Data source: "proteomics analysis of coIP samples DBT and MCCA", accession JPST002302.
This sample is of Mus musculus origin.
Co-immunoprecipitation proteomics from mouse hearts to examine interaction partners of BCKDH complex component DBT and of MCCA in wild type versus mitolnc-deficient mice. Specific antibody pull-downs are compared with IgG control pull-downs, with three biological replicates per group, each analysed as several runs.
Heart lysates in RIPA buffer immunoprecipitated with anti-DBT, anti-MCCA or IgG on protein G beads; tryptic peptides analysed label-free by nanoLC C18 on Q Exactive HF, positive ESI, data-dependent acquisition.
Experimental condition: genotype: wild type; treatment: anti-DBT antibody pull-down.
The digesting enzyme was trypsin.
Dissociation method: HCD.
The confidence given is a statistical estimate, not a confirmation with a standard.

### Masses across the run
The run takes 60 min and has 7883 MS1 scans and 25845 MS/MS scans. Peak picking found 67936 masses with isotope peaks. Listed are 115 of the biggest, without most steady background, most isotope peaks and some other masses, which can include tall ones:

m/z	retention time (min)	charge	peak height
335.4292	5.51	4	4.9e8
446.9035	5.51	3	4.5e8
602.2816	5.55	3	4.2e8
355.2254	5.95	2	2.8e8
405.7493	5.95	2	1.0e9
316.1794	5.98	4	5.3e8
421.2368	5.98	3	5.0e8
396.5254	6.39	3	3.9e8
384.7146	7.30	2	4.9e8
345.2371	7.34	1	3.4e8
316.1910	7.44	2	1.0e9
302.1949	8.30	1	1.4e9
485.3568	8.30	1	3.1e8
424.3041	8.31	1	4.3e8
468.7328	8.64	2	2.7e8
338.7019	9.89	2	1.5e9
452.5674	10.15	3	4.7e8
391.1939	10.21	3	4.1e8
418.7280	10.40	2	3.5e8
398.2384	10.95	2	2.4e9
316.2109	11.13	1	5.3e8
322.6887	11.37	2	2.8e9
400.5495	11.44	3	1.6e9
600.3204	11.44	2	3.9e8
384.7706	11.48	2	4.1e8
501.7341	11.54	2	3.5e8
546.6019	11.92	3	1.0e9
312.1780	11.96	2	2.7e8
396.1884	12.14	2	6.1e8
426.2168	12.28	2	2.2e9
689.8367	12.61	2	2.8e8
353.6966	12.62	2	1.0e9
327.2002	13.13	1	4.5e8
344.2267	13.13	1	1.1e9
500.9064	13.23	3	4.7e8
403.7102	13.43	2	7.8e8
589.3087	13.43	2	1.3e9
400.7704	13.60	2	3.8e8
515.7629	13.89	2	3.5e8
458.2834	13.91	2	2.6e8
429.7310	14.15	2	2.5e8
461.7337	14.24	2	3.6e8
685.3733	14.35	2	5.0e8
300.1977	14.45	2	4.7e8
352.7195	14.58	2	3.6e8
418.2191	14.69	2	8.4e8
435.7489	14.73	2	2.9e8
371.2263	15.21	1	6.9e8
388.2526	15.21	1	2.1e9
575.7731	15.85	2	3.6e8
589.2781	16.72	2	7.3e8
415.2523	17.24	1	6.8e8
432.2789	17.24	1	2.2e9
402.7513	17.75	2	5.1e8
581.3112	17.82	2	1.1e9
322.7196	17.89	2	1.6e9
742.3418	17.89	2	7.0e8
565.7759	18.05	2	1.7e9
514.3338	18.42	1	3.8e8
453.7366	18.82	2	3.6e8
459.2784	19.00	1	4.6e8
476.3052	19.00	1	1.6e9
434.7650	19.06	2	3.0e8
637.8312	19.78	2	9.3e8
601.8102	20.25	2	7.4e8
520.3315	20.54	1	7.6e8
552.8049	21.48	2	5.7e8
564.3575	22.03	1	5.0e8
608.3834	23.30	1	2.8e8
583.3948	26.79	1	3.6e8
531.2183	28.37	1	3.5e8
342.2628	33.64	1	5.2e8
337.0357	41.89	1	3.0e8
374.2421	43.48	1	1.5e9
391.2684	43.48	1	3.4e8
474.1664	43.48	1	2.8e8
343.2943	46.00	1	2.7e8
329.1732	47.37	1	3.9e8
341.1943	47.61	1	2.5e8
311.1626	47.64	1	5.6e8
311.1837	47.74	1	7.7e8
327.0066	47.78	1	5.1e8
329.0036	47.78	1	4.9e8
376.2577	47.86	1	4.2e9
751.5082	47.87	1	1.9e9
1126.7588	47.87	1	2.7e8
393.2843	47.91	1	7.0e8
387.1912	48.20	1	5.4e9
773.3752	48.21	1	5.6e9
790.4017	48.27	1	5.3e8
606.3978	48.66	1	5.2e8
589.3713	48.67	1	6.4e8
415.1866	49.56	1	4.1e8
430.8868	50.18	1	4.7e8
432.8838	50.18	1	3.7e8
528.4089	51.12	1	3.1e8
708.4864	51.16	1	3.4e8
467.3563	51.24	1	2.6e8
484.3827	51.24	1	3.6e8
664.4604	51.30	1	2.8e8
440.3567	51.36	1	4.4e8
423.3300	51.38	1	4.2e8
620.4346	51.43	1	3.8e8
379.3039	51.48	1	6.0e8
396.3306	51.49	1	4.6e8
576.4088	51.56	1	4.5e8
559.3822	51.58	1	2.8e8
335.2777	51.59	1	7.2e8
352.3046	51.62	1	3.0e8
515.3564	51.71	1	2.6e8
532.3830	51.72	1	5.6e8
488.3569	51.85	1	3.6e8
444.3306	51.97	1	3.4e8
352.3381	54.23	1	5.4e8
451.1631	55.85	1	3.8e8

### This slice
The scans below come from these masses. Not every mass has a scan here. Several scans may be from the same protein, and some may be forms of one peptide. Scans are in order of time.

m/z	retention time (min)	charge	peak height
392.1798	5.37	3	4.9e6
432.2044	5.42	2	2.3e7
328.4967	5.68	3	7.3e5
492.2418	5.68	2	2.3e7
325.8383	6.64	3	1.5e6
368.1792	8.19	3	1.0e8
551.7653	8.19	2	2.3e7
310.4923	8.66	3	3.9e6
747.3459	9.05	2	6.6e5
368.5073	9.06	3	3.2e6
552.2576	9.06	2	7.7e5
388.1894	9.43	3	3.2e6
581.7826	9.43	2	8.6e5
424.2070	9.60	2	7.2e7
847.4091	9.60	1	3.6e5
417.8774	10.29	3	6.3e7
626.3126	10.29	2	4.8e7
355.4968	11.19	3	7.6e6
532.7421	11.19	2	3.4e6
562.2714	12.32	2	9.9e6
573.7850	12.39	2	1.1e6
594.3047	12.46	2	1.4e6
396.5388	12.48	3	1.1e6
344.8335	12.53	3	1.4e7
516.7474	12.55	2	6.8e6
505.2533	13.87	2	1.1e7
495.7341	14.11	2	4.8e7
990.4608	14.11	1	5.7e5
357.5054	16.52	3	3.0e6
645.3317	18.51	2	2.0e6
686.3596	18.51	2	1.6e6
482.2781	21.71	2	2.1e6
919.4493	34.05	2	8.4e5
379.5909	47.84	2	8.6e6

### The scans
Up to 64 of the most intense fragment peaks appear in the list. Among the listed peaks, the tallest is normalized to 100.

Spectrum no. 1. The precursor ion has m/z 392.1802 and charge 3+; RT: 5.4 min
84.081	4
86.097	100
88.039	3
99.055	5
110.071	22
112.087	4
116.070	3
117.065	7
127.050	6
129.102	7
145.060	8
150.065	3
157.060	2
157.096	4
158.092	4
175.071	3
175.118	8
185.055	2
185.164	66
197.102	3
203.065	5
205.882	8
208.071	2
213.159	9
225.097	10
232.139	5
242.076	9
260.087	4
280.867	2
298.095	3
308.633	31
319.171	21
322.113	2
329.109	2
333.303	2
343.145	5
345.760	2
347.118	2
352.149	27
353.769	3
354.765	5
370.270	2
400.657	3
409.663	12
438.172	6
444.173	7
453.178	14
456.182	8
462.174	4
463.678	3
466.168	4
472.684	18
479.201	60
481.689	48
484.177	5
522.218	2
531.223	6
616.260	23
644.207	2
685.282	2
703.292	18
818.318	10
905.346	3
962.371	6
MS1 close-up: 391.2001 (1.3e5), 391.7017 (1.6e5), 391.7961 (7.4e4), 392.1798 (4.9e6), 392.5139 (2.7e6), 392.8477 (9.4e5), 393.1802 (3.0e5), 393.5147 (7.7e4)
Sequences that fit: no reliable match

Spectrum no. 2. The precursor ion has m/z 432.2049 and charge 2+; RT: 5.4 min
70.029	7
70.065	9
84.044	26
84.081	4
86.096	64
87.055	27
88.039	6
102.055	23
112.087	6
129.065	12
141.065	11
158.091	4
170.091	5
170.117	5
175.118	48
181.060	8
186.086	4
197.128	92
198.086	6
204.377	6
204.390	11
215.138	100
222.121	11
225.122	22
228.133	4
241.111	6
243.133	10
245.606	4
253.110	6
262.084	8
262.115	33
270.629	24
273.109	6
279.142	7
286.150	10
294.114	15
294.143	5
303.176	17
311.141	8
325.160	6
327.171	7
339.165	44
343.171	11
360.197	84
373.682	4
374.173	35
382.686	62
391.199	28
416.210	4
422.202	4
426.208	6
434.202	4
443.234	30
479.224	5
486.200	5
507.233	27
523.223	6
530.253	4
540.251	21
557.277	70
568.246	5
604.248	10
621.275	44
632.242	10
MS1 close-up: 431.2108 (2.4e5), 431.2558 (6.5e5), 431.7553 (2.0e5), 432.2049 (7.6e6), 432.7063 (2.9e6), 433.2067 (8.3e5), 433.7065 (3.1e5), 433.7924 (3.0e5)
Sequences that fit:
- ELNM[Oxidation]GQR - 99%
Source protein: Medium-chain specific acyl-CoA dehydrogenase, mitochondrial (Acadm, P45952)
Fragment assignments:
- Imm-E-H2O, 84.044
- Imm-L/I, 86.096
- Imm-N, 87.055
- a1, 102.055
- Imm-R-NH3, 112.087
- y1-NH3, 158.091
- y1, 175.118
- GQ internal, 186.086
- a2, 215.138
- b2-H2O, 225.122
- LN internal, 228.133
- b2, 243.133
- y4-NH3++, 245.606
- NM[Oxidation] internal, 262.084
- y5-CH4SO++, 279.142
- y2-NH3, 286.150
- y2, 303.176
- y5++, 311.141
- b3-H2O, 339.165
- y3-NH3, 343.171
- y3, 360.197
- y4-CH4SO, 443.234
- b4-H2O, 486.200
- y4, 507.233
- y5-CH4SO, 557.277
- y5-NH3, 604.248
- y5, 621.275

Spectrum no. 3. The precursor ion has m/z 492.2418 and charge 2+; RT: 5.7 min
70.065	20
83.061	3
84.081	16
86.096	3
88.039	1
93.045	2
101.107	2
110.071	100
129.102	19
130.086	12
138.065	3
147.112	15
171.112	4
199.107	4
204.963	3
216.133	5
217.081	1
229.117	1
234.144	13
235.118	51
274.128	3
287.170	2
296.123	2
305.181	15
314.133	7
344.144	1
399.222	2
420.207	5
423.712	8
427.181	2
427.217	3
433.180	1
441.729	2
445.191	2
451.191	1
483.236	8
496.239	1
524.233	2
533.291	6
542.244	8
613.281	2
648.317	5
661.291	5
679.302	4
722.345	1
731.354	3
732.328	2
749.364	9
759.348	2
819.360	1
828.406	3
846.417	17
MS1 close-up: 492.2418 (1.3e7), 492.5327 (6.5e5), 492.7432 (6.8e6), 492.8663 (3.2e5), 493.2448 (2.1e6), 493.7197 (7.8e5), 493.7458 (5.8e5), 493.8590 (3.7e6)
Sequences that fit:
- HPTDLDASK - 99%
Source protein: Creatine kinase S-type, mitochondrial (Ckmt2, Q6P8J7)
Fragment assignments:
- Imm-P, 70.065
- Imm-K-NH3, 84.081
- Imm-L/I, 86.096
- Imm-D, 88.039
- Imm-K, 101.107
- Imm-H, 110.071
- y1-H2O, 129.102
- y1-NH3, 130.086
- y1, 147.112
- PT-CO internal, 171.112
- PT internal, 199.107
- y2-H2O, 216.133
- TD internal, 217.081
- DL internal, 229.117
- y2, 234.144
- b2, 235.118
- y3-H2O, 287.170
- PTD-H2O internal, 296.123
- y3, 305.181
- PTD internal, 314.133
- DLD internal, 344.144
- y4, 420.207
- y8++, 423.712
- PTDL internal, 427.217
- b4-H2O, 433.180
- TDLD internal, 445.191
- b4, 451.191
- parent-H2O++, 483.236
- y5, 533.291
- PTDLD internal, 542.244
- PTDLDA internal, 613.281
- y6, 648.317
- b6-H2O, 661.291
- b6, 679.302
- y7-H2O, 731.354
- b7-H2O, 732.328
- y7, 749.364
- b8-H2O, 819.360
- y8-H2O, 828.406
- y8, 846.417

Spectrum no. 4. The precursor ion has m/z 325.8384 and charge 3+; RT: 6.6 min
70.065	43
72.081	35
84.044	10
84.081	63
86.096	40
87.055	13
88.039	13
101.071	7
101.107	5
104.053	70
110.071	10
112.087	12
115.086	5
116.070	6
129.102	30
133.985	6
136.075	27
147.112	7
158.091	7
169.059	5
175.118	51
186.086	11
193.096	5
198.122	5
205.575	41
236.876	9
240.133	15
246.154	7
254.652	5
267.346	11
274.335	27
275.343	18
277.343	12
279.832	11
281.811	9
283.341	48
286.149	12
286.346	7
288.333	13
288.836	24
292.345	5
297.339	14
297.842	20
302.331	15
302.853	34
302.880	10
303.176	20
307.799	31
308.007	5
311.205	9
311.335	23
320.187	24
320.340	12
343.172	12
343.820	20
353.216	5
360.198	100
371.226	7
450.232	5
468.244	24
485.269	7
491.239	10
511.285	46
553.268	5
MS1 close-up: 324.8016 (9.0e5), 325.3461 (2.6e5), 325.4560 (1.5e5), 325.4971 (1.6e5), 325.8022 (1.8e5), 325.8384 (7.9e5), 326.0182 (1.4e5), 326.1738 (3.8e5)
Against scan 2, the neutral mass is about 112.10 Da heavier. Recurring here: that scan's y1, y2 and y3.
Sequences that fit:
- KELNMGQR - 99%
Source protein: Medium-chain specific acyl-CoA dehydrogenase, mitochondrial (Acadm, P45952)
Fragment assignments:
- Imm-E-H2O, 84.044
- Imm-K-NH3, 84.081
- Imm-L/I, 86.096
- Imm-N, 87.055
- Imm-Q, 101.071
- a1, 101.107
- Imm-M, 104.053
- Imm-R-NH3, 112.087
- y1-NH3, 158.091
- y1, 175.118
- b2-H2O, 240.133
- y2-NH3, 286.149
- y2, 303.176
- y3-NH3, 343.172
- b3-H2O, 353.216
- y3, 360.198
- b3, 371.226
- b4-NH3, 468.244
- b4, 485.269
- y4, 491.239

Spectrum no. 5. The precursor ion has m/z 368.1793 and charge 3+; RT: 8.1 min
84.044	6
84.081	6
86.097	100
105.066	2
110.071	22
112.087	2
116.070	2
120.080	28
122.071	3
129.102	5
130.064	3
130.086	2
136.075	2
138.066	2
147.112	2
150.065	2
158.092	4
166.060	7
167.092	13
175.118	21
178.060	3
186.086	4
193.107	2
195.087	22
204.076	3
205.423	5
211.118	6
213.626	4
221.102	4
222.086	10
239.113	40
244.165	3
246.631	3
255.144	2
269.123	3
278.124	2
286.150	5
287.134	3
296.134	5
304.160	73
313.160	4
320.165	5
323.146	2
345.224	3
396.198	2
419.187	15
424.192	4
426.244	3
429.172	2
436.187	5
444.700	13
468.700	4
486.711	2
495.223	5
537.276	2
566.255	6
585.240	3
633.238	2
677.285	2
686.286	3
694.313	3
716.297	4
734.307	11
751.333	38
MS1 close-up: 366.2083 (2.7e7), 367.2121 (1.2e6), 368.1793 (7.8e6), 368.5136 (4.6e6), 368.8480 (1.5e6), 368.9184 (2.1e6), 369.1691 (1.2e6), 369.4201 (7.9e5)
Sequences that fit:
- ITHGQFDER - 99%
Source protein: Creatine kinase S-type, mitochondrial (Ckmt2, Q6P8J7)
Fragment assignments:
- Imm-E-H2O, 84.044
- Imm-L/I, 86.097
- Imm-H, 110.071
- Imm-R-NH3, 112.087
- Imm-F, 120.080
- y1-NH3, 158.092
- HG-CO internal, 167.092
- y1, 175.118
- GQ internal, 186.086
- HG internal, 195.087
- TH-CO internal, 211.118
- TH-H2O internal, 221.102
- TH internal, 239.113
- THG-H2O internal, 278.124
- y2-H2O, 286.150
- y2-NH3, 287.134
- THG internal, 296.134
- y2, 304.160
- HGQ internal, 323.146
- y3, 419.187
- THGQ internal, 424.192
- y7-NH3++, 436.187
- y7++, 444.700
- y8-NH3++, 486.711
- y8++, 495.223
- b5, 537.276
- y4, 566.255
- y5-NH3, 677.285
- y5, 694.313
- y6-NH3, 734.307
- y6, 751.333

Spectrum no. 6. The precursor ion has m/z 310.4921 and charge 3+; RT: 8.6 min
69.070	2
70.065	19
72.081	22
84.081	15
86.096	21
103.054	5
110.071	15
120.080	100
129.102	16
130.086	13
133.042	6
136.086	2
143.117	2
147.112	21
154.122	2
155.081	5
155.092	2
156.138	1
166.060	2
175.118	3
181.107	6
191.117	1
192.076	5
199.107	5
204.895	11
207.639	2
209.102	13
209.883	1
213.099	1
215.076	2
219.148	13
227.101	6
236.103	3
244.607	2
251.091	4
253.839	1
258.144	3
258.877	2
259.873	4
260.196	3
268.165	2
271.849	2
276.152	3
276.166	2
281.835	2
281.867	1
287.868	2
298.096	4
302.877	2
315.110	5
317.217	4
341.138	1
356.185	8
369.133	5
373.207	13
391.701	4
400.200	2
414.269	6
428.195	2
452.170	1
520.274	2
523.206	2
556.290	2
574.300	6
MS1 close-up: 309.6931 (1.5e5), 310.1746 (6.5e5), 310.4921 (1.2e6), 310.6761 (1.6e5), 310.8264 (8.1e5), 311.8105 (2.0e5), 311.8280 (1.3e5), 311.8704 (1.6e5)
Sequences that fit:
- FAHC[Carbamidomethyl]PGIK - 99%
Source protein: 2-oxoisovalerate dehydrogenase subunit beta, mitochondrial (Bckdhb, Q6P3A8)
Fragment assignments:
- Imm-P, 70.065
- Imm-K-NH3, 84.081
- Imm-L/I, 86.096
- Imm-H, 110.071
- Imm-F, 120.080
- y1-H2O, 129.102
- y1-NH3, 130.086
- Imm-C(cam), 133.042
- y1, 147.112
- PG internal, 155.081
- AH-CO internal, 181.107
- a2, 191.117
- y4++, 207.639
- AH internal, 209.102
- y2, 260.196
- PGI internal, 268.165
- HC[Carbamidomethyl] internal, 298.096
- C[Carbamidomethyl]PG internal, 315.110
- y3, 317.217
- y6++, 356.185
- AHC[Carbamidomethyl] internal, 369.133
- y7++, 391.701
- y4, 414.269
- C[Carbamidomethyl]PGI internal, 428.195
- HC[Carbamidomethyl]PG internal, 452.170
- y5, 574.300

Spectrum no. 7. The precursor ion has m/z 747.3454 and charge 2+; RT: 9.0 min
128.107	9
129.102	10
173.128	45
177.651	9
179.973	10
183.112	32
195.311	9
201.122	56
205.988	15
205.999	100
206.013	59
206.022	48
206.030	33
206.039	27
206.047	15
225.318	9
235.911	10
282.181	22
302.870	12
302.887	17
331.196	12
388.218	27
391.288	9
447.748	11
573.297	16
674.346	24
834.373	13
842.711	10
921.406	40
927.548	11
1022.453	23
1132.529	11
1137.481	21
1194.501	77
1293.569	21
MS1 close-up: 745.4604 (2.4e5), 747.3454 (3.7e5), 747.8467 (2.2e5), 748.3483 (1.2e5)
Sequences that fit:
- VTVGDTSC[Carbamidomethyl]TGQGPSK - 99%
Source protein: RISC-loading complex subunit TARBP2 (Tarbp2, P97473)
Fragment assignments:
- y1-H2O, 129.102
- a2, 173.128
- b2-H2O, 183.112
- b2, 201.122
- b3-H2O, 282.181
- y3, 331.196
- y4, 388.218
- y7, 674.346
- y8, 834.373
- y10, 1022.453
- y11, 1137.481
- y12, 1194.501
- y13, 1293.569

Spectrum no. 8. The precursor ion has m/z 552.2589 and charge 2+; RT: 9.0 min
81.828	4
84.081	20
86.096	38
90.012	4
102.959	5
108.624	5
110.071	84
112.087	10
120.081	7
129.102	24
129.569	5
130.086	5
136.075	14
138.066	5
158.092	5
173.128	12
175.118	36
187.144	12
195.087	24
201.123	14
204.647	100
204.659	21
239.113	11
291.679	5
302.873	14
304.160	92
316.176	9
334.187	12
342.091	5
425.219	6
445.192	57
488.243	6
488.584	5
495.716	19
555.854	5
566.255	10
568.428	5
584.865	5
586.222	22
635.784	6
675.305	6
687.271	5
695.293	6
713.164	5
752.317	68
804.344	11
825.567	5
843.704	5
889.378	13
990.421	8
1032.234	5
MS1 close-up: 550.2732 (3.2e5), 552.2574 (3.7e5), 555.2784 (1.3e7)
Compared with scan 5, the neutral mass is about 0.99 Da heavier. Shared peaks include scan 5's y1, y2 and y4. Shifted by that mass, divided by the ion's charge: that scan's y5 to 695.293, y6 to 752.317, y7++ to 445.192, y8++ to 495.716.
Sequences that fit:
- ITHGQ[Deamidated]FDER - 99%
Source protein: Creatine kinase S-type, mitochondrial (Ckmt2, Q6P8J7)
Fragment assignments:
- Imm-L/I, 86.096
- Imm-H, 110.071
- Imm-R-NH3, 112.087
- Imm-F, 120.081
- y1-NH3, 158.092
- y1, 175.118
- a2, 187.144
- HG internal, 195.087
- TH internal, 239.113
- y2, 304.160
- b3-H2O, 334.187
- y7++, 445.192
- y8++, 495.716
- y4, 566.255
- y5, 695.293
- y6, 752.317
- y7, 889.378
- y8, 990.421

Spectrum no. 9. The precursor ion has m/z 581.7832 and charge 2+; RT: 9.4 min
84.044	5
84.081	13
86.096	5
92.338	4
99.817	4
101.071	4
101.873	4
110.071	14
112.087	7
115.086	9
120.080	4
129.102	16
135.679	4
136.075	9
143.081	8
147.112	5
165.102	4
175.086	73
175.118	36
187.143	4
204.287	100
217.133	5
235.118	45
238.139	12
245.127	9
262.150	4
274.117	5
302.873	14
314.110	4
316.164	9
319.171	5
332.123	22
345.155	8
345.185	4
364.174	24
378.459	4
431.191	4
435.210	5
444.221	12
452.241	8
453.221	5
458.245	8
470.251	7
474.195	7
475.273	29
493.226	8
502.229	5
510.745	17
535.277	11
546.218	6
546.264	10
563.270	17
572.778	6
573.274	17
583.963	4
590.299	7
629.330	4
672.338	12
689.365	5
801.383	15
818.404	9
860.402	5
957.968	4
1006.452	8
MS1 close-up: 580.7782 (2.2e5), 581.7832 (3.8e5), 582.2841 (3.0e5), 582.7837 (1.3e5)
Sequences that fit:
- AAW[Oxidation]EVDSGRR - 90%
Source protein: Medium-chain specific acyl-CoA dehydrogenase, mitochondrial (Acadm, P45952)
Fragment assignments:
- Imm-E-H2O, 84.044
- Imm-R-NH3, 112.087
- a2, 115.086
- b2, 143.081
- y1, 175.118
- b3, 345.155
- y6++, 345.185
- W[Oxidation]EV internal, 431.191
- y4-NH3, 458.245
- b4, 474.195
- y4, 475.273
- y8-NH3++, 502.229
- y8++, 510.745
- W[Oxidation]EVD internal, 546.218
- y9++, 546.264
- parent-H2O++, 572.778
- y5, 590.299
- y6-NH3, 672.338
- y6, 689.365
- y7-NH3, 801.383
- y7, 818.404

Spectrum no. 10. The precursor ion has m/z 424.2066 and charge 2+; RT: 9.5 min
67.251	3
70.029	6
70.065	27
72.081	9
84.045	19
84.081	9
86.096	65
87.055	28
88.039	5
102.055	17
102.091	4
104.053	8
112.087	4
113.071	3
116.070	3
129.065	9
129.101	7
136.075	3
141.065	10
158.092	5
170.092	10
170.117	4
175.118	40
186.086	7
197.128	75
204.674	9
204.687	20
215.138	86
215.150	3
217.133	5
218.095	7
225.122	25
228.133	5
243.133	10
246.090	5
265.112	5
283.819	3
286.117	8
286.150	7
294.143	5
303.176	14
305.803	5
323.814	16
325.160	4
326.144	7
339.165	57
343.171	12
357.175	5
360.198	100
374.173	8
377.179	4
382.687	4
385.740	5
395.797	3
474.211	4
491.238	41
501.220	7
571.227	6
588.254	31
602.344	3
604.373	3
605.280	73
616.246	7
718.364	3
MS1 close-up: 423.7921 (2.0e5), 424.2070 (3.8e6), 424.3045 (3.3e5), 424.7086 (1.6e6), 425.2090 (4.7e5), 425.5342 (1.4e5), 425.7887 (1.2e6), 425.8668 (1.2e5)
Relative to scan 2, the neutral mass is about 16.00 Da lighter. Shared peaks include that scan's b2, y1, y2 and y3. Moved by the same mass: that scan's y4 to 491.238, y5 to 605.280.
Sequences that fit:
- ELNMGQR - 99%
Source protein: Medium-chain specific acyl-CoA dehydrogenase, mitochondrial (Acadm, P45952)
Fragment assignments:
- Imm-E-H2O, 84.045
- Imm-L/I, 86.096
- Imm-N, 87.055
- a1, 102.055
- Imm-M, 104.053
- Imm-R-NH3, 112.087
- y1-NH3, 158.092
- y1, 175.118
- GQ internal, 186.086
- a2, 215.138
- NM-CO internal, 218.095
- b2-H2O, 225.122
- LN internal, 228.133
- b2, 243.133
- NM internal, 246.090
- y2-NH3, 286.150
- y2, 303.176
- b3-H2O, 339.165
- y3-NH3, 343.171
- b3, 357.175
- y3, 360.198
- y4-NH3, 474.211
- y4, 491.238
- y5-NH3, 588.254
- y5, 605.280
- y6, 718.364

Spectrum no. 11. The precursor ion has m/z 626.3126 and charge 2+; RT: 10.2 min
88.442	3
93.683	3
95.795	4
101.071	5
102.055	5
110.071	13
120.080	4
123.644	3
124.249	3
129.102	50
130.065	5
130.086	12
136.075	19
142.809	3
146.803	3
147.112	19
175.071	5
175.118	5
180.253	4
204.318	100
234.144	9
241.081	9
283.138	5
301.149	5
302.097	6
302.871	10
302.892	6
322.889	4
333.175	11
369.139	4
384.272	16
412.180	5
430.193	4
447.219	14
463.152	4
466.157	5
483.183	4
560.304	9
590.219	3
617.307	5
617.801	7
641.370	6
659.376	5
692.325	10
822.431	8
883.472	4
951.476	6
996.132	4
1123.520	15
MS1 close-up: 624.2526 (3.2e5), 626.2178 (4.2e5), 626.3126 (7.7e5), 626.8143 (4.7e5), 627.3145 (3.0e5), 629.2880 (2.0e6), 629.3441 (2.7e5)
Sequences that fit:
- KGDEYVINGQ[Deamidated]K - 95%
Source protein: Medium-chain specific acyl-CoA dehydrogenase, mitochondrial (Acadm, P45952)
Fragment assignments:
- Imm-E, 102.055
- y1-H2O, 129.102
- y1-NH3, 130.086
- Imm-Y, 136.075
- y1, 147.112
- b3-H2O, 283.138
- b3, 301.149
- GDE internal, 302.097
- y3, 333.175
- b4-H2O, 412.180
- b4, 430.193
- y4, 447.219
- y5, 560.304
- parent-H2O++, 617.307
- parent-NH3++, 617.801
- y6, 659.376
- b6, 692.325
- y7, 822.431
- y8, 951.476
- y10, 1123.520

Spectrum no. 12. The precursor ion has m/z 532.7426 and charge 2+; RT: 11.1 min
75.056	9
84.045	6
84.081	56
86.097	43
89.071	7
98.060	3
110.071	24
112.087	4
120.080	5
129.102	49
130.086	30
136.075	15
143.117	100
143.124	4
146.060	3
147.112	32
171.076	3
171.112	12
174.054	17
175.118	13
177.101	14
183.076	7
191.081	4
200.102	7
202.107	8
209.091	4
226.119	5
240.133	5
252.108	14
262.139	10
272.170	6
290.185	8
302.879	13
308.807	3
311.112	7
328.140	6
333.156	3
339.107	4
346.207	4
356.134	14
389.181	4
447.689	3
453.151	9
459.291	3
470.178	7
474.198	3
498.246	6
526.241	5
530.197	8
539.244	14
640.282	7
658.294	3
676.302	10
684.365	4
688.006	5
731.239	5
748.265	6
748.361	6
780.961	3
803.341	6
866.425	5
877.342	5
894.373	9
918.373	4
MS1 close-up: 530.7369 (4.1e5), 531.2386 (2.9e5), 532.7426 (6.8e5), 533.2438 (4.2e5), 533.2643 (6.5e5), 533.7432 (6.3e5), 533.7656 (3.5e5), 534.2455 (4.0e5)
Sequences that fit:
- GIW[Dioxidation]HNYDK - 90%
Source protein: Creatine kinase S-type, mitochondrial (Ckmt2, Q6P8J7)
Fragment assignments:
- Imm-K-NH3, 84.081
- Imm-L/I, 86.097
- Imm-H, 110.071
- y1-H2O, 129.102
- y1-NH3, 130.086
- Imm-Y, 136.075
- a2, 143.117
- y1, 147.112
- b2, 171.112
- HN internal, 252.108
- y2, 262.139
- W[Dioxidation]H-CO internal, 328.140
- W[Dioxidation]H internal, 356.134
- b3, 389.181
- y6++, 447.689
- W[Dioxidation]HN internal, 470.178
- a4, 498.246
- b4, 526.241
- HNYD internal, 530.197
- y4, 539.244
- b5, 640.282
- y5-H2O, 658.294
- y5, 676.302
- b6, 803.341
- y6-NH3, 877.342
- y6, 894.373
- b7, 918.373

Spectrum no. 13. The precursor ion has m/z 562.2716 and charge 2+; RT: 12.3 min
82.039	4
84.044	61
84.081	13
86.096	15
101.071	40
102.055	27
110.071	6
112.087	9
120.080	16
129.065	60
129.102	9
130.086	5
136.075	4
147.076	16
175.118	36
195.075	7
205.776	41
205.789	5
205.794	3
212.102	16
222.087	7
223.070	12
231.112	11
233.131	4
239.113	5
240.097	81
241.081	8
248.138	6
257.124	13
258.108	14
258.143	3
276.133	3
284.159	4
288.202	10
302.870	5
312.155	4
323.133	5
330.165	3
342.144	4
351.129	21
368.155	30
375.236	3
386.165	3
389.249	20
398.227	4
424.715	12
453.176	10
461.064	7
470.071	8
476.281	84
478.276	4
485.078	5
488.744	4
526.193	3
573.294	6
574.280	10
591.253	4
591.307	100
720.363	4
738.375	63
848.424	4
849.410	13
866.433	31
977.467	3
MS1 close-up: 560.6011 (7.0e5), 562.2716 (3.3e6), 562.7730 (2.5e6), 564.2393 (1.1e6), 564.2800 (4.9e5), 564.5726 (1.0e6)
Sequences that fit:
- EQQFN[Deamidated]STIR - 99%
Fragment assignments:
- Imm-E-H2O, 84.044
- Imm-L/I, 86.096
- Imm-Q, 101.071
- a1, 102.055
- Imm-R-NH3, 112.087
- Imm-F, 120.080
- y1, 175.118
- b2-H2O, 240.097
- b2-NH3, 241.081
- QF-CO internal, 248.138
- QQ internal, 257.124
- b2, 258.108
- QF internal, 276.133
- y2, 288.202
- b3-H2O, 368.155
- b3, 386.165
- y3, 389.249
- y7-H2O++, 424.715
- y4, 476.281
- y8-H2O++, 488.744
- y5-H2O, 573.294
- y5-NH3, 574.280
- y5, 591.307
- y6-H2O, 720.363
- y6, 738.375
- y7-H2O, 848.424
- y7-NH3, 849.410
- y7, 866.433
- y8-NH3, 977.467

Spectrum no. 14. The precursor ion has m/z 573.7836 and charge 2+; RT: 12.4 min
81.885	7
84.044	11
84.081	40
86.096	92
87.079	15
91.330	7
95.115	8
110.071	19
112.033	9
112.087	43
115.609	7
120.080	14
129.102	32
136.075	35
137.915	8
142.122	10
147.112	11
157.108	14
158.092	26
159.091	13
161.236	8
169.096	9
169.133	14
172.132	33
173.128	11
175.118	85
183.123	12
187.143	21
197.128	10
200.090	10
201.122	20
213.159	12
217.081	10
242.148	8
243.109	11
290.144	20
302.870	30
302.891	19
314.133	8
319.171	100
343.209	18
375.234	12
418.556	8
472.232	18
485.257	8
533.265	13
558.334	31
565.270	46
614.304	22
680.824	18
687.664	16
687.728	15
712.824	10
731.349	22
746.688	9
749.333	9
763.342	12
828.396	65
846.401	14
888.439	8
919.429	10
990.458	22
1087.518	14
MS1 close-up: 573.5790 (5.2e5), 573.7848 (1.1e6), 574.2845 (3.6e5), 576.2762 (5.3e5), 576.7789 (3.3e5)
Sequences that fit:
- RAAWEVDSGR - 99%
Source protein: Medium-chain specific acyl-CoA dehydrogenase, mitochondrial (Acadm, P45952)
Fragment assignments:
- Imm-E-H2O, 84.044
- Imm-R-NH3, 112.087
- y1-H2O, 157.108
- y1-NH3, 158.092
- Imm-W, 159.091
- y1, 175.118
- y3, 319.171
- b4, 485.257
- y5, 533.265
- parent-NH3++, 565.270
- b5, 614.304
- b7, 828.396
- y8, 919.429
- y9, 990.458

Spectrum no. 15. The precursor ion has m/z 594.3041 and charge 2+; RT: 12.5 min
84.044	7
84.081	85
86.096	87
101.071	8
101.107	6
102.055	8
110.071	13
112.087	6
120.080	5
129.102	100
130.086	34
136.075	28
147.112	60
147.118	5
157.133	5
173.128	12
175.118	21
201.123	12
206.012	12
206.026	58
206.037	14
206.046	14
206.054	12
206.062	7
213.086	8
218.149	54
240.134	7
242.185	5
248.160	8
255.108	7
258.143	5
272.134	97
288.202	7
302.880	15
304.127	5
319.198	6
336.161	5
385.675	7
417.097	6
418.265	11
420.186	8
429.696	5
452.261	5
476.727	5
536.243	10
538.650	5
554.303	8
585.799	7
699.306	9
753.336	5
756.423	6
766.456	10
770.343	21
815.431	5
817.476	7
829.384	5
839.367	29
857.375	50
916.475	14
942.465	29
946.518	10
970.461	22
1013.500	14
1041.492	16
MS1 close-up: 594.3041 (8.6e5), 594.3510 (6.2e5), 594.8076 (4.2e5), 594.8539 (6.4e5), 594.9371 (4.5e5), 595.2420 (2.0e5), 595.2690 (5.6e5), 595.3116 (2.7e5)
Sequences that fit:
- RN[Deamidated]TYYASIAK - 99%
Source protein: Medium-chain specific acyl-CoA dehydrogenase, mitochondrial (Acadm, P45952)
Fragment assignments:
- Imm-K-NH3, 84.081
- Imm-L/I, 86.096
- Imm-K, 101.107
- Imm-R-NH3, 112.087
- y1-H2O, 129.102
- y1-NH3, 130.086
- Imm-Y, 136.075
- y1, 147.112
- y2-NH3, 201.123
- y2, 218.149
- b2-NH3, 255.108
- b2, 272.134
- b6++, 385.675
- y4, 418.265
- b7-H2O++, 420.186
- b8-H2O++, 476.727
- b4, 536.243
- b5, 699.306
- b6, 770.343
- y7, 815.431
- a7, 829.384
- b7-H2O, 839.367
- b7, 857.375
- y8, 916.475
- a8, 942.465
- b8, 970.461
- a9, 1013.500
- b9, 1041.492

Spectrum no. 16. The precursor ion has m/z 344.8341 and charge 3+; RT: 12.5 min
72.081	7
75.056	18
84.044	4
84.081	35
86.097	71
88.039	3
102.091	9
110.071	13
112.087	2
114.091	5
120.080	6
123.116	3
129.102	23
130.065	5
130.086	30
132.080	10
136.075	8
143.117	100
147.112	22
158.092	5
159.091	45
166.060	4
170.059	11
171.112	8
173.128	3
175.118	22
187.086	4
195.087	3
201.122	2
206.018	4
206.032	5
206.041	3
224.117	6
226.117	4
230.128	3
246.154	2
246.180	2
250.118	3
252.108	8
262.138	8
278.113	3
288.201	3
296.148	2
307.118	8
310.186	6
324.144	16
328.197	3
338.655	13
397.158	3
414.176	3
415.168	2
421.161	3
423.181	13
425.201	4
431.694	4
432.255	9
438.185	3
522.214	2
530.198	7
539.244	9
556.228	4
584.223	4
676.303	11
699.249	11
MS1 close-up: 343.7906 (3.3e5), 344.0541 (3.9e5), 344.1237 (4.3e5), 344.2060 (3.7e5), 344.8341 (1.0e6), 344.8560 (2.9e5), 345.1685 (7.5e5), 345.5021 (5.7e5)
Against scan 12, the neutral mass is about 31.99 Da lighter. Shared peaks include scan 12's b2, y1, y2, y4 and y5. Shifted by that mass, divided by the ion's charge: that scan's y6++ to 431.694.
Sequences that fit:
- GIWHNYDK - 99%
Source protein: Creatine kinase S-type, mitochondrial (Ckmt2, Q6P8J7)
Fragment assignments:
- Imm-K-NH3, 84.081
- Imm-L/I, 86.097
- Imm-D, 88.039
- Imm-H, 110.071
- y1-H2O, 129.102
- y1-NH3, 130.086
- Imm-Y, 136.075
- a2, 143.117
- y1, 147.112
- Imm-W, 159.091
- b2, 171.112
- NY-CO internal, 250.118
- HN internal, 252.108
- y2, 262.138
- NY internal, 278.113
- WH-CO internal, 296.148
- WH internal, 324.144
- y5++, 338.655
- HNY internal, 415.168
- y6-NH3++, 423.181
- y3, 425.201
- y6++, 431.694
- WHN internal, 438.185
- y4-NH3, 522.214
- HNYD internal, 530.198
- y4, 539.244
- y5, 676.303

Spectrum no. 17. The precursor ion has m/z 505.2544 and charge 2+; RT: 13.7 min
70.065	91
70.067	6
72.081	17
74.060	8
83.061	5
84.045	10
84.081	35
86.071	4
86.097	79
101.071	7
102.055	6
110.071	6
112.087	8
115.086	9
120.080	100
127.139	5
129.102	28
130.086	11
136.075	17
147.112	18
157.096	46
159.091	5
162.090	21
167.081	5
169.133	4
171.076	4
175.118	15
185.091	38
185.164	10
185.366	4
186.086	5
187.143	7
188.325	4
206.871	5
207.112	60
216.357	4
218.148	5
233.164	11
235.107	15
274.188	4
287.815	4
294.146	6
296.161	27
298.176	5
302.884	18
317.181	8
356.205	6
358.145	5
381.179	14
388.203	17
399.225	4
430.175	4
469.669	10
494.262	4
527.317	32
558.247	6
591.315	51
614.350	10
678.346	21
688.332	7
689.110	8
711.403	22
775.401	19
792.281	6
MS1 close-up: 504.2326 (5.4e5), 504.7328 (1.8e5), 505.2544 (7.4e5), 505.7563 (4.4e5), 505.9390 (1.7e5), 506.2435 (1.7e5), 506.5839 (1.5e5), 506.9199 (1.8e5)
Sequences that fit:
- FSPSPLSM[Oxidation]K - 99%
Source protein: [Pyruvate dehydrogenase (acetyl-transferring)] kinase isozyme 2, mitochondrial (Pdk2, Q9JK42) (or a close relative)
Fragment assignments:
- Imm-P, 70.065
- Imm-K-NH3, 84.081
- Imm-L/I, 86.097
- Imm-F, 120.080
- y1-H2O, 129.102
- y1-NH3, 130.086
- y1, 147.112
- SP-CO internal, 157.096
- SP-H2O internal, 167.081
- SP internal, 185.091
- a2, 207.112
- b2, 235.107
- y2, 294.146
- y5++, 296.161
- SPL internal, 298.176
- y3-CH4SO, 317.181
- y7-CH4SO++, 356.205
- y3, 381.179
- y7++, 388.203
- y4, 494.262
- y5-CH4SO, 527.317
- y5, 591.315
- y6-CH4SO, 614.350
- y6, 678.346
- y7-CH4SO, 711.403
- y7, 775.401

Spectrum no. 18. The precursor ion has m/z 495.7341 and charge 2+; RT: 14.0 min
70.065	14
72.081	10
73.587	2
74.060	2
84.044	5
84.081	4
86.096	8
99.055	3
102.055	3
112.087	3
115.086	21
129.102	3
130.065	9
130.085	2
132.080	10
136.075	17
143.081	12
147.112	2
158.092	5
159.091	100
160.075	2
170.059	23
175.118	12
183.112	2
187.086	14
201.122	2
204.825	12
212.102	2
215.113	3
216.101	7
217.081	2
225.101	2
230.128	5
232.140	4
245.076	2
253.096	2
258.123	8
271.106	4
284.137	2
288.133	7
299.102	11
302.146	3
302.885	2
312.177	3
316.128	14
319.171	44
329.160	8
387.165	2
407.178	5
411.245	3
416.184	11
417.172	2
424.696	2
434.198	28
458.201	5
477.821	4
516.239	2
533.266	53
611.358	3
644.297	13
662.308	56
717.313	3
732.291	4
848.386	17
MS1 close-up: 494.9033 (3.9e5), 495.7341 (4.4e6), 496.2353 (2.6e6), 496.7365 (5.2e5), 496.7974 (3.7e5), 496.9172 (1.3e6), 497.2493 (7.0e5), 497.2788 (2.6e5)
Compared with scan 14, the neutral mass is about 156.10 Da lighter. Shared peaks include scan 14's y1, y3 and y5. Shifted by that mass: that scan's b4 to 329.160 (b3 here), b5 to 458.201 (b4 here).
Sequences that fit:
- AAWEVDSGR - 99%
Source protein: Medium-chain specific acyl-CoA dehydrogenase, mitochondrial (Acadm, P45952)
Fragment assignments:
- Imm-V, 72.081
- Imm-E-H2O, 84.044
- Imm-E, 102.055
- Imm-R-NH3, 112.087
- a2, 115.086
- b2, 143.081
- y1-NH3, 158.092
- Imm-W, 159.091
- y1, 175.118
- y2-NH3, 215.113
- AW-CO internal, 230.128
- y2, 232.140
- AW internal, 258.123
- WE-CO internal, 288.133
- y3-NH3, 302.146
- WE internal, 316.128
- y3, 319.171
- b3, 329.160
- AWE internal, 387.165
- y4-H2O, 416.184
- y4-NH3, 417.172
- y7++, 424.696
- y4, 434.198
- b4, 458.201
- y5-NH3, 516.239
- y5, 533.266
- y6-H2O, 644.297
- y6, 662.308
- y7, 848.386

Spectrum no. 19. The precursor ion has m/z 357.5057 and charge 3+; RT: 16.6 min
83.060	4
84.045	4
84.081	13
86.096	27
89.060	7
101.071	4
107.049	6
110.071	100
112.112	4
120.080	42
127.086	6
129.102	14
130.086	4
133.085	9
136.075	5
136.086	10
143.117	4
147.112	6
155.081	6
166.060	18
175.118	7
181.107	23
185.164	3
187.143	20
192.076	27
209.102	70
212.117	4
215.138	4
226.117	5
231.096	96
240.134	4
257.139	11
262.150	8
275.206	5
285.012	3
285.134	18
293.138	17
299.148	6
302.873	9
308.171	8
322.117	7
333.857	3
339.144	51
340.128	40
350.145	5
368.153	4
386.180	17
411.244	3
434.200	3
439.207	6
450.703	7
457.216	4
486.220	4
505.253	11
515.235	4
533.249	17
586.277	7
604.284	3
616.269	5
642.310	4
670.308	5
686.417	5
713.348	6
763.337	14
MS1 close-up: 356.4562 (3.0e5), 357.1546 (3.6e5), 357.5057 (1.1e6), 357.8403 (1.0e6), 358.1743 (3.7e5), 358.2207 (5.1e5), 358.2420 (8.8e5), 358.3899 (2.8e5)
Sequences that fit:
- VAHFTFHPD - 99%
Source protein: 2-oxoisovalerate dehydrogenase subunit beta, mitochondrial (Bckdhb, Q6P3A8)
Fragment assignments:
- Imm-H, 110.071
- Imm-F, 120.080
- a2, 143.117
- y2, 231.096
- b3, 308.171
- y3-H2O, 350.145
- y3, 368.153
- HFT internal, 386.180
- y7++, 450.703
- AHFT internal, 457.216
- y8++, 486.220
- HFTF internal, 533.249
- y5, 616.269
- y6, 763.337

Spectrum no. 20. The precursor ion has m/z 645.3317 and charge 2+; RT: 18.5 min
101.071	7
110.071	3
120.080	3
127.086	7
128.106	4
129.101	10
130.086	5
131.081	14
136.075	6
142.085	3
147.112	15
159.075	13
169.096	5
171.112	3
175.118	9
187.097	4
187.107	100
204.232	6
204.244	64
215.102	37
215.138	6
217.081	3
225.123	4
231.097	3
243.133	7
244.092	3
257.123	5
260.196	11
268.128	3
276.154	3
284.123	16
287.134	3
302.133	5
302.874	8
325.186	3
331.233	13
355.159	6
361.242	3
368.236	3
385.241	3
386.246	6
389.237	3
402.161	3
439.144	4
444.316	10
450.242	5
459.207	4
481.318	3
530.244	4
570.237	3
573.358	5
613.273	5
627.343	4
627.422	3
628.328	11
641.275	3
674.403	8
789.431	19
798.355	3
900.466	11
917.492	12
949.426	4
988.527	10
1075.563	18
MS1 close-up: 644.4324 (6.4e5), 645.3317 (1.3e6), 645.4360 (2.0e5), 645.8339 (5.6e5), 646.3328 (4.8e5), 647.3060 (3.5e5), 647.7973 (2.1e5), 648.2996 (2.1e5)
Sequences that fit:
- DVSAQDTELALK - 99%
Source protein: L-threonine aldolase (Tha1, Q6XPS7)
Fragment assignments:
- Imm-Q, 101.071
- y1-H2O, 129.101
- y1-NH3, 130.086
- SA-CO internal, 131.081
- y1, 147.112
- SA internal, 159.075
- a2, 187.107
- b2, 215.102
- EL-CO internal, 215.138
- DT internal, 217.081
- EL-H2O internal, 225.123
- TE internal, 231.097
- EL internal, 243.133
- QD internal, 244.092
- y2, 260.196
- b3-H2O, 284.123
- SAQ internal, 287.134
- b3, 302.133
- y3, 331.233
- b4-H2O, 355.159
- SAQD internal, 402.161
- y4, 444.316
- y8-H2O++, 450.242
- DTEL internal, 459.207
- y5, 573.358
- y6, 674.403
- y7, 789.431
- y8-NH3, 900.466
- y8, 917.492
- y9, 988.527
- y10, 1075.563

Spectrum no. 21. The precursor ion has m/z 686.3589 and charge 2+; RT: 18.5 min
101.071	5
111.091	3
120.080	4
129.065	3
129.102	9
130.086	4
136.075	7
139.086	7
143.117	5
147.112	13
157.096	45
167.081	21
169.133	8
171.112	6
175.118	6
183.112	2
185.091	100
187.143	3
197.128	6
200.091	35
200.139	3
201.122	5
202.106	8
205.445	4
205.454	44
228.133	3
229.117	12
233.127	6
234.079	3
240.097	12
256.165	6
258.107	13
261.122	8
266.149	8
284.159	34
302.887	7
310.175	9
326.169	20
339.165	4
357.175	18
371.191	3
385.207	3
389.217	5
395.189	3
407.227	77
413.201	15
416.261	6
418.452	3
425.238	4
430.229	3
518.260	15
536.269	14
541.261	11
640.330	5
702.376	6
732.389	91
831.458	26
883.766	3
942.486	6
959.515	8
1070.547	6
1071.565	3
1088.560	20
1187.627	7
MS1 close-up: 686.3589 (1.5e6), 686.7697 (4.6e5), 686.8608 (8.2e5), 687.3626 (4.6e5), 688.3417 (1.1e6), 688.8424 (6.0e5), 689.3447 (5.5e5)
Sequences that fit:
- [Acetyl]-AAVEQVPVEPYK - 80%
Source protein: 2-oxoisovalerate dehydrogenase subunit beta, mitochondrial (Bckdhb, Q6P3A8), if the peptide is right
Fragment assignments:
- Imm-Q, 101.071
- y1-H2O, 129.102
- y1-NH3, 130.086
- Imm-Y, 136.075
- AV-CO internal, 143.117
- y1, 147.112
- a2, 157.096
- b2-H2O, 167.081
- VP-CO internal, 169.133
- AV internal, 171.112
- b2, 185.091
- VP internal, 197.128
- QV-CO internal, 200.139
- VE-CO internal, 201.122
- QV internal, 228.133
- VE internal, 229.117
- PY-CO internal, 233.127
- EQ-H2O internal, 240.097
- a3, 256.165
- EQ internal, 258.107
- PY internal, 261.122
- b3-H2O, 266.149
- b3, 284.159
- y2, 310.175
- PVE internal, 326.169
- VEQ-H2O internal, 339.165
- VEQ internal, 357.175
- a4, 385.207
- y3-H2O, 389.217
- b4-H2O, 395.189
- y3, 407.227
- b4, 413.201
- VPVE internal, 425.238
- y4-H2O, 518.260
- y4, 536.269
- b5, 541.261
- b6, 640.330
- y6, 732.389
- y7, 831.458
- y8-NH3, 942.486
- y8, 959.515
- y9-H2O, 1070.547
- y9, 1088.560
- y10, 1187.627

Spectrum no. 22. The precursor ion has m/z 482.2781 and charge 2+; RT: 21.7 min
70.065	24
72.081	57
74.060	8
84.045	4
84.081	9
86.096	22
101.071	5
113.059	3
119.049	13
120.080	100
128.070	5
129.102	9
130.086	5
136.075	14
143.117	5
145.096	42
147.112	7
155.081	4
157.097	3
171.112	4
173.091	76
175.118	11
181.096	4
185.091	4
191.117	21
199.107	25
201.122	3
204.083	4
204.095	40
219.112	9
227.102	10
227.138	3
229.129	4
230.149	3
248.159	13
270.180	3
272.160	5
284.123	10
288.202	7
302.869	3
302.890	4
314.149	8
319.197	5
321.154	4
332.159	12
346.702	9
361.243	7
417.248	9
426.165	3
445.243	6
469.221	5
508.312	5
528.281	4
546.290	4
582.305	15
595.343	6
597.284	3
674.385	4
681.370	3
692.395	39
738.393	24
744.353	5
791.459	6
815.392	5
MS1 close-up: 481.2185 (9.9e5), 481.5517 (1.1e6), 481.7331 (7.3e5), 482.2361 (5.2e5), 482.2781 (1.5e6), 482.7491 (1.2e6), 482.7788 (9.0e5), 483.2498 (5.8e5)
Sequences that fit:
- TAVPSFLTK - 99%
Source protein: UAP56-interacting factor (Fyttd1, Q91Z49)
Fragment assignments:
- Imm-P, 70.065
- Imm-V, 72.081
- a1, 74.060
- Imm-K-NH3, 84.081
- Imm-L/I, 86.096
- Imm-F, 120.080
- y1-H2O, 129.102
- y1-NH3, 130.086
- AV-CO internal, 143.117
- a2, 145.096
- y1, 147.112
- b2-H2O, 155.081
- PS-CO internal, 157.097
- AV internal, 171.112
- b2, 173.091
- PS internal, 185.091
- y2-H2O, 230.149
- y2, 248.159
- b3, 272.160
- PSF-H2O internal, 314.149
- PSF internal, 332.159
- y6++, 346.702
- y3, 361.243
- PSFL internal, 445.243
- y4, 508.312
- PSFLT internal, 546.290
- y5, 595.343
- y6-H2O, 674.385
- y6, 692.395
- y7, 791.459
Likely co-fragmented peptide: FAFDYATK, 2+, precursor 481.73. Ions: b2 219.112, y3 319.197, y5 597.284, y6 744.353, y7 815.392

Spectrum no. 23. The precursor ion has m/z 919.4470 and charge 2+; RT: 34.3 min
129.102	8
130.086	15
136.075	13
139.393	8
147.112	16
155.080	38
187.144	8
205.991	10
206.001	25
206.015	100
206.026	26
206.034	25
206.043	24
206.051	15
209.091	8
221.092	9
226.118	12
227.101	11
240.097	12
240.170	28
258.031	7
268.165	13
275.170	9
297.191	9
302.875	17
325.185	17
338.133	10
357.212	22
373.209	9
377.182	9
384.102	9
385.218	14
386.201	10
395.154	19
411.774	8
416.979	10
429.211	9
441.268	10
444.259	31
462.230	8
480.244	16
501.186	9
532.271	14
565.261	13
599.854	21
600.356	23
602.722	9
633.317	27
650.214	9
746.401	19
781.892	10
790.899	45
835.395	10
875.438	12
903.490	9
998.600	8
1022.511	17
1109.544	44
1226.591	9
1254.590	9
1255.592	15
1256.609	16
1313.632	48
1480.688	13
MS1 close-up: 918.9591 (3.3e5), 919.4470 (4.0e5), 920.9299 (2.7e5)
Sequences that fit:
- QEPGLGFSFELTEQQK - 99%
Source protein: Medium-chain specific acyl-CoA dehydrogenase, mitochondrial (Acadm, P45952)
Fragment assignments:
- y1-H2O, 129.102
- y1-NH3, 130.086
- y1, 147.112
- b2-H2O, 240.097
- PGL internal, 268.165
- y2, 275.170
- PGLG internal, 325.185
- b3-NH3, 338.133
- y3-H2O, 385.218
- y3-NH3, 386.201
- b4-NH3, 395.154
- y4, 532.271
- b6-NH3, 565.261
- y5, 633.317
- y6, 746.401
- y14-H2O++, 781.892
- y14++, 790.899
- y7, 875.438
- y8, 1022.511
- y9, 1109.544
- y10, 1256.609
- y11, 1313.632

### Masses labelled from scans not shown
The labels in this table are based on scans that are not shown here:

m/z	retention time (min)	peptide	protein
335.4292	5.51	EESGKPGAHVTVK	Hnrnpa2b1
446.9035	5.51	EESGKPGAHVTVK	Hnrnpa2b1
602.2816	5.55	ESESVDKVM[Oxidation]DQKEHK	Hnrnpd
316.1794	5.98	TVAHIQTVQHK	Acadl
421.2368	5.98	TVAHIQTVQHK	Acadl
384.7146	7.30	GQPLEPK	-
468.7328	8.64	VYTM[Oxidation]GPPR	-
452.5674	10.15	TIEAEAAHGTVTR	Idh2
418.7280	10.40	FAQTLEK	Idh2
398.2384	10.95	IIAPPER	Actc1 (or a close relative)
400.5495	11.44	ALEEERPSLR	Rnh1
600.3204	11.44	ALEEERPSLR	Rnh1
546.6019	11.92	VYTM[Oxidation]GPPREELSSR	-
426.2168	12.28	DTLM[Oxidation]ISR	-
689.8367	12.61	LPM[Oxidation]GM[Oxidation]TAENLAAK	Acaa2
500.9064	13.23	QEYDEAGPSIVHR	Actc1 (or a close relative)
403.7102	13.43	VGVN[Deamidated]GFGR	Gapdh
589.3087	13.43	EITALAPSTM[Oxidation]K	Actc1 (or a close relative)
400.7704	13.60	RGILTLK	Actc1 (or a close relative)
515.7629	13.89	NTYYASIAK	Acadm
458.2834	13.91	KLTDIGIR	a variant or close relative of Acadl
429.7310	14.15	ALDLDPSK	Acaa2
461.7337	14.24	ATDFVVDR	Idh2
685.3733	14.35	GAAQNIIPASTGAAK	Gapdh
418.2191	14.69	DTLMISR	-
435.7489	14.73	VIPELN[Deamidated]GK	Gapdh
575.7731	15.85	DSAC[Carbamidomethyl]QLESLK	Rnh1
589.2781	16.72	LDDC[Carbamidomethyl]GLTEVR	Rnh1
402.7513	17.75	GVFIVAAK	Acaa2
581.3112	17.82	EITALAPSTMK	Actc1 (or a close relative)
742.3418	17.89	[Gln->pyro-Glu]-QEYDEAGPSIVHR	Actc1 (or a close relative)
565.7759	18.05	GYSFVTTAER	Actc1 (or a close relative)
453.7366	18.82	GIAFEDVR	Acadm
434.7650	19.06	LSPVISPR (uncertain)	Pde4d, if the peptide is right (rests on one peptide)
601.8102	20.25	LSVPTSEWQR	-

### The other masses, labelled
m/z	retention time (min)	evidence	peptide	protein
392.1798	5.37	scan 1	unlabelled	-
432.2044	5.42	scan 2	ELNM[Oxidation]GQR	Acadm
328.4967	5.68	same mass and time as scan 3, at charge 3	HPTDLDASK	Ckmt2
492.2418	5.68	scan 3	HPTDLDASK	Ckmt2
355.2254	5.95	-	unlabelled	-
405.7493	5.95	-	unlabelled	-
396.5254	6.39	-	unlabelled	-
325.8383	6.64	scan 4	KELNMGQR	Acadm
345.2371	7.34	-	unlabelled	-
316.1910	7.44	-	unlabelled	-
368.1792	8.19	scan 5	ITHGQFDER	Ckmt2
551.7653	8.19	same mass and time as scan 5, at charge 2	ITHGQFDER	Ckmt2
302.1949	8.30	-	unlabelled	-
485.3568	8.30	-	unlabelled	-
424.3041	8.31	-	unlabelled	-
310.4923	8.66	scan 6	FAHC[Carbamidomethyl]PGIK	Bckdhb
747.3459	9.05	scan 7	VTVGDTSC[Carbamidomethyl]TGQGPSK	Tarbp2
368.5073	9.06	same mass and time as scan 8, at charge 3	ITHGQ[Deamidated]FDER	Ckmt2
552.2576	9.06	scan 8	ITHGQ[Deamidated]FDER	Ckmt2
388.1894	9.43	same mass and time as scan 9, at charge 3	AAW[Oxidation]EVDSGRR	Acadm
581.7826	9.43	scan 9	AAW[Oxidation]EVDSGRR	Acadm
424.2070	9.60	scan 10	ELNMGQR	Acadm
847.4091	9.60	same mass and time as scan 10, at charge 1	ELNMGQR	Acadm
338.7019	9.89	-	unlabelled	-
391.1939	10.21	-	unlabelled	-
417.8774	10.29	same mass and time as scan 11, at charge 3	KGDEYVINGQ[Deamidated]K	Acadm
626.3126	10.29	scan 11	KGDEYVINGQ[Deamidated]K	Acadm
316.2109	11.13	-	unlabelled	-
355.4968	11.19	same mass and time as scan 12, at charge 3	GIW[Dioxidation]HNYDK	Ckmt2
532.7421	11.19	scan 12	GIW[Dioxidation]HNYDK	Ckmt2
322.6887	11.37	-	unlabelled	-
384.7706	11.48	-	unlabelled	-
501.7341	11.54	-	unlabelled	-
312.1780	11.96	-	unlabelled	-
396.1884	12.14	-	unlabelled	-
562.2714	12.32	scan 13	EQQFN[Deamidated]STIR	-
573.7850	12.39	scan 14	RAAWEVDSGR	Acadm
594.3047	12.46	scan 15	RN[Deamidated]TYYASIAK	Acadm
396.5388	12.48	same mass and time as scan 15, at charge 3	RN[Deamidated]TYYASIAK	Acadm
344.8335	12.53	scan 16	GIWHNYDK	Ckmt2
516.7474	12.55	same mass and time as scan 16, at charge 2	GIWHNYDK	Ckmt2
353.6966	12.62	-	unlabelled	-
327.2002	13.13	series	likely an ethoxylated polymer, one of a series 44.026 Da apart in neutral mass	-
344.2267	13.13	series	likely an ethoxylated polymer, one of a series 44.026 Da apart in neutral mass	-
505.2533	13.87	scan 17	FSPSPLSM[Oxidation]K	Pdk2 (or a close relative)
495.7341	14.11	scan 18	AAWEVDSGR	Acadm
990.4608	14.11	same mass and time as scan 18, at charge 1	AAWEVDSGR	Acadm
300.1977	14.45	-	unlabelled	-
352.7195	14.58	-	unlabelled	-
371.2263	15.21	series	likely an ethoxylated polymer, one of a series 44.026 Da apart in neutral mass	-
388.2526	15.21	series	likely an ethoxylated polymer, one of a series 44.026 Da apart in neutral mass	-
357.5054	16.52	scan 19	VAHFTFHPD	Bckdhb
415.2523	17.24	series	likely an ethoxylated polymer, one of a series 44.026 Da apart in neutral mass	-
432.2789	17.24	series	likely an ethoxylated polymer, one of a series 44.026 Da apart in neutral mass	-
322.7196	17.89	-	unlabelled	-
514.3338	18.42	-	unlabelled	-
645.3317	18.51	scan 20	DVSAQDTELALK	Tha1
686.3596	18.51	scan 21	[Acetyl]-AAVEQVPVEPYK (uncertain)	Bckdhb, if the peptide is right
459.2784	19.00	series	likely an ethoxylated polymer, one of a series 44.026 Da apart in neutral mass	-
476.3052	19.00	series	likely an ethoxylated polymer, one of a series 44.026 Da apart in neutral mass	-
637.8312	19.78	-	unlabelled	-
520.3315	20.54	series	likely an ethoxylated polymer, one of a series 44.026 Da apart in neutral mass	-
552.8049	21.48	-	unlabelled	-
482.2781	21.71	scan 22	TAVPSFLTK	Fyttd1
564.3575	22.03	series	likely an ethoxylated polymer, one of a series 44.026 Da apart in neutral mass	-
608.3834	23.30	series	likely an ethoxylated polymer, one of a series 44.026 Da apart in neutral mass	-
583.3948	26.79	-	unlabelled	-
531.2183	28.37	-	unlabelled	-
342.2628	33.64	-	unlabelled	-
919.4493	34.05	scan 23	QEPGLGFSFELTEQQK	Acadm
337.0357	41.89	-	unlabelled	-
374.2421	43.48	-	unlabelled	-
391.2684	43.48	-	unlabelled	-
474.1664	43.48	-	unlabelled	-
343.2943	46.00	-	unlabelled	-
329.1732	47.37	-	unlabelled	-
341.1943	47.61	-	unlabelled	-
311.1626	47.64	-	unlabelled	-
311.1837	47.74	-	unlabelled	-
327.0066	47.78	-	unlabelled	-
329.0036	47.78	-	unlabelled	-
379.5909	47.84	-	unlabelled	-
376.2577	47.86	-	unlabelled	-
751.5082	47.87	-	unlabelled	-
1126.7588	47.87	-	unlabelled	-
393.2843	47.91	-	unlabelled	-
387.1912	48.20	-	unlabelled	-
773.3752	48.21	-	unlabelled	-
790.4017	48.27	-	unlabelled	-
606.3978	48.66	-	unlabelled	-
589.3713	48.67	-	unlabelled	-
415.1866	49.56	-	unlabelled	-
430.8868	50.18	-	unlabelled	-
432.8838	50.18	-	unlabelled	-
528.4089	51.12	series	likely an ethoxylated polymer, one of a series 44.026 Da apart in neutral mass	-
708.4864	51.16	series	likely an ethoxylated polymer, one of a series 44.026 Da apart in neutral mass	-
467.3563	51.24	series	likely an ethoxylated polymer, one of a series 44.026 Da apart in neutral mass	-
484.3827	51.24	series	likely an ethoxylated polymer, one of a series 44.026 Da apart in neutral mass	-
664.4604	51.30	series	likely an ethoxylated polymer, one of a series 44.026 Da apart in neutral mass	-
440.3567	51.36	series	likely an ethoxylated polymer, one of a series 44.026 Da apart in neutral mass	-
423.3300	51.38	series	likely an ethoxylated polymer, one of a series 44.026 Da apart in neutral mass	-
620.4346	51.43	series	likely an ethoxylated polymer, one of a series 44.026 Da apart in neutral mass	-
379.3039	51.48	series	likely an ethoxylated polymer, one of a series 44.026 Da apart in neutral mass	-
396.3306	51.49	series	likely an ethoxylated polymer, one of a series 44.026 Da apart in neutral mass	-
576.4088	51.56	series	likely an ethoxylated polymer, one of a series 44.026 Da apart in neutral mass	-
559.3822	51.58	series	likely an ethoxylated polymer, one of a series 44.026 Da apart in neutral mass	-
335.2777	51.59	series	likely an ethoxylated polymer, one of a series 44.026 Da apart in neutral mass	-
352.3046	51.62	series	likely an ethoxylated polymer, one of a series 44.026 Da apart in neutral mass	-
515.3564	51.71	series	likely an ethoxylated polymer, one of a series 44.026 Da apart in neutral mass	-
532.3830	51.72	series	likely an ethoxylated polymer, one of a series 44.026 Da apart in neutral mass	-
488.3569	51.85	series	likely an ethoxylated polymer, one of a series 44.026 Da apart in neutral mass	-
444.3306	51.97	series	likely an ethoxylated polymer, one of a series 44.026 Da apart in neutral mass	-
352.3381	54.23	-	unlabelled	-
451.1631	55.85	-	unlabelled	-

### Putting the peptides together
- Scans 2, 4, 9, 10, 11, 14, 15, 18 and 23: 8 peptides of Medium-chain specific acyl-CoA dehydrogenase, mitochondrial (Acadm, P45952). These scans cover residues 31-46, 179-189, 236-243 and 339-358 of its 421 residues.
- Scans 3, 5, 8, 12 and 16: 3 peptides of Creatine kinase S-type, mitochondrial (Ckmt2, Q6P8J7). These scans cover residues 141-158 and 250-257 of its 419 residues.
- Scans 6 and 19: 2 peptides of 2-oxoisovalerate dehydrogenase subunit beta, mitochondrial (Bckdhb, Q6P3A8). These scans cover residues 49-57 and 202-209 of its 390 residues. Scan 21 may belong here too.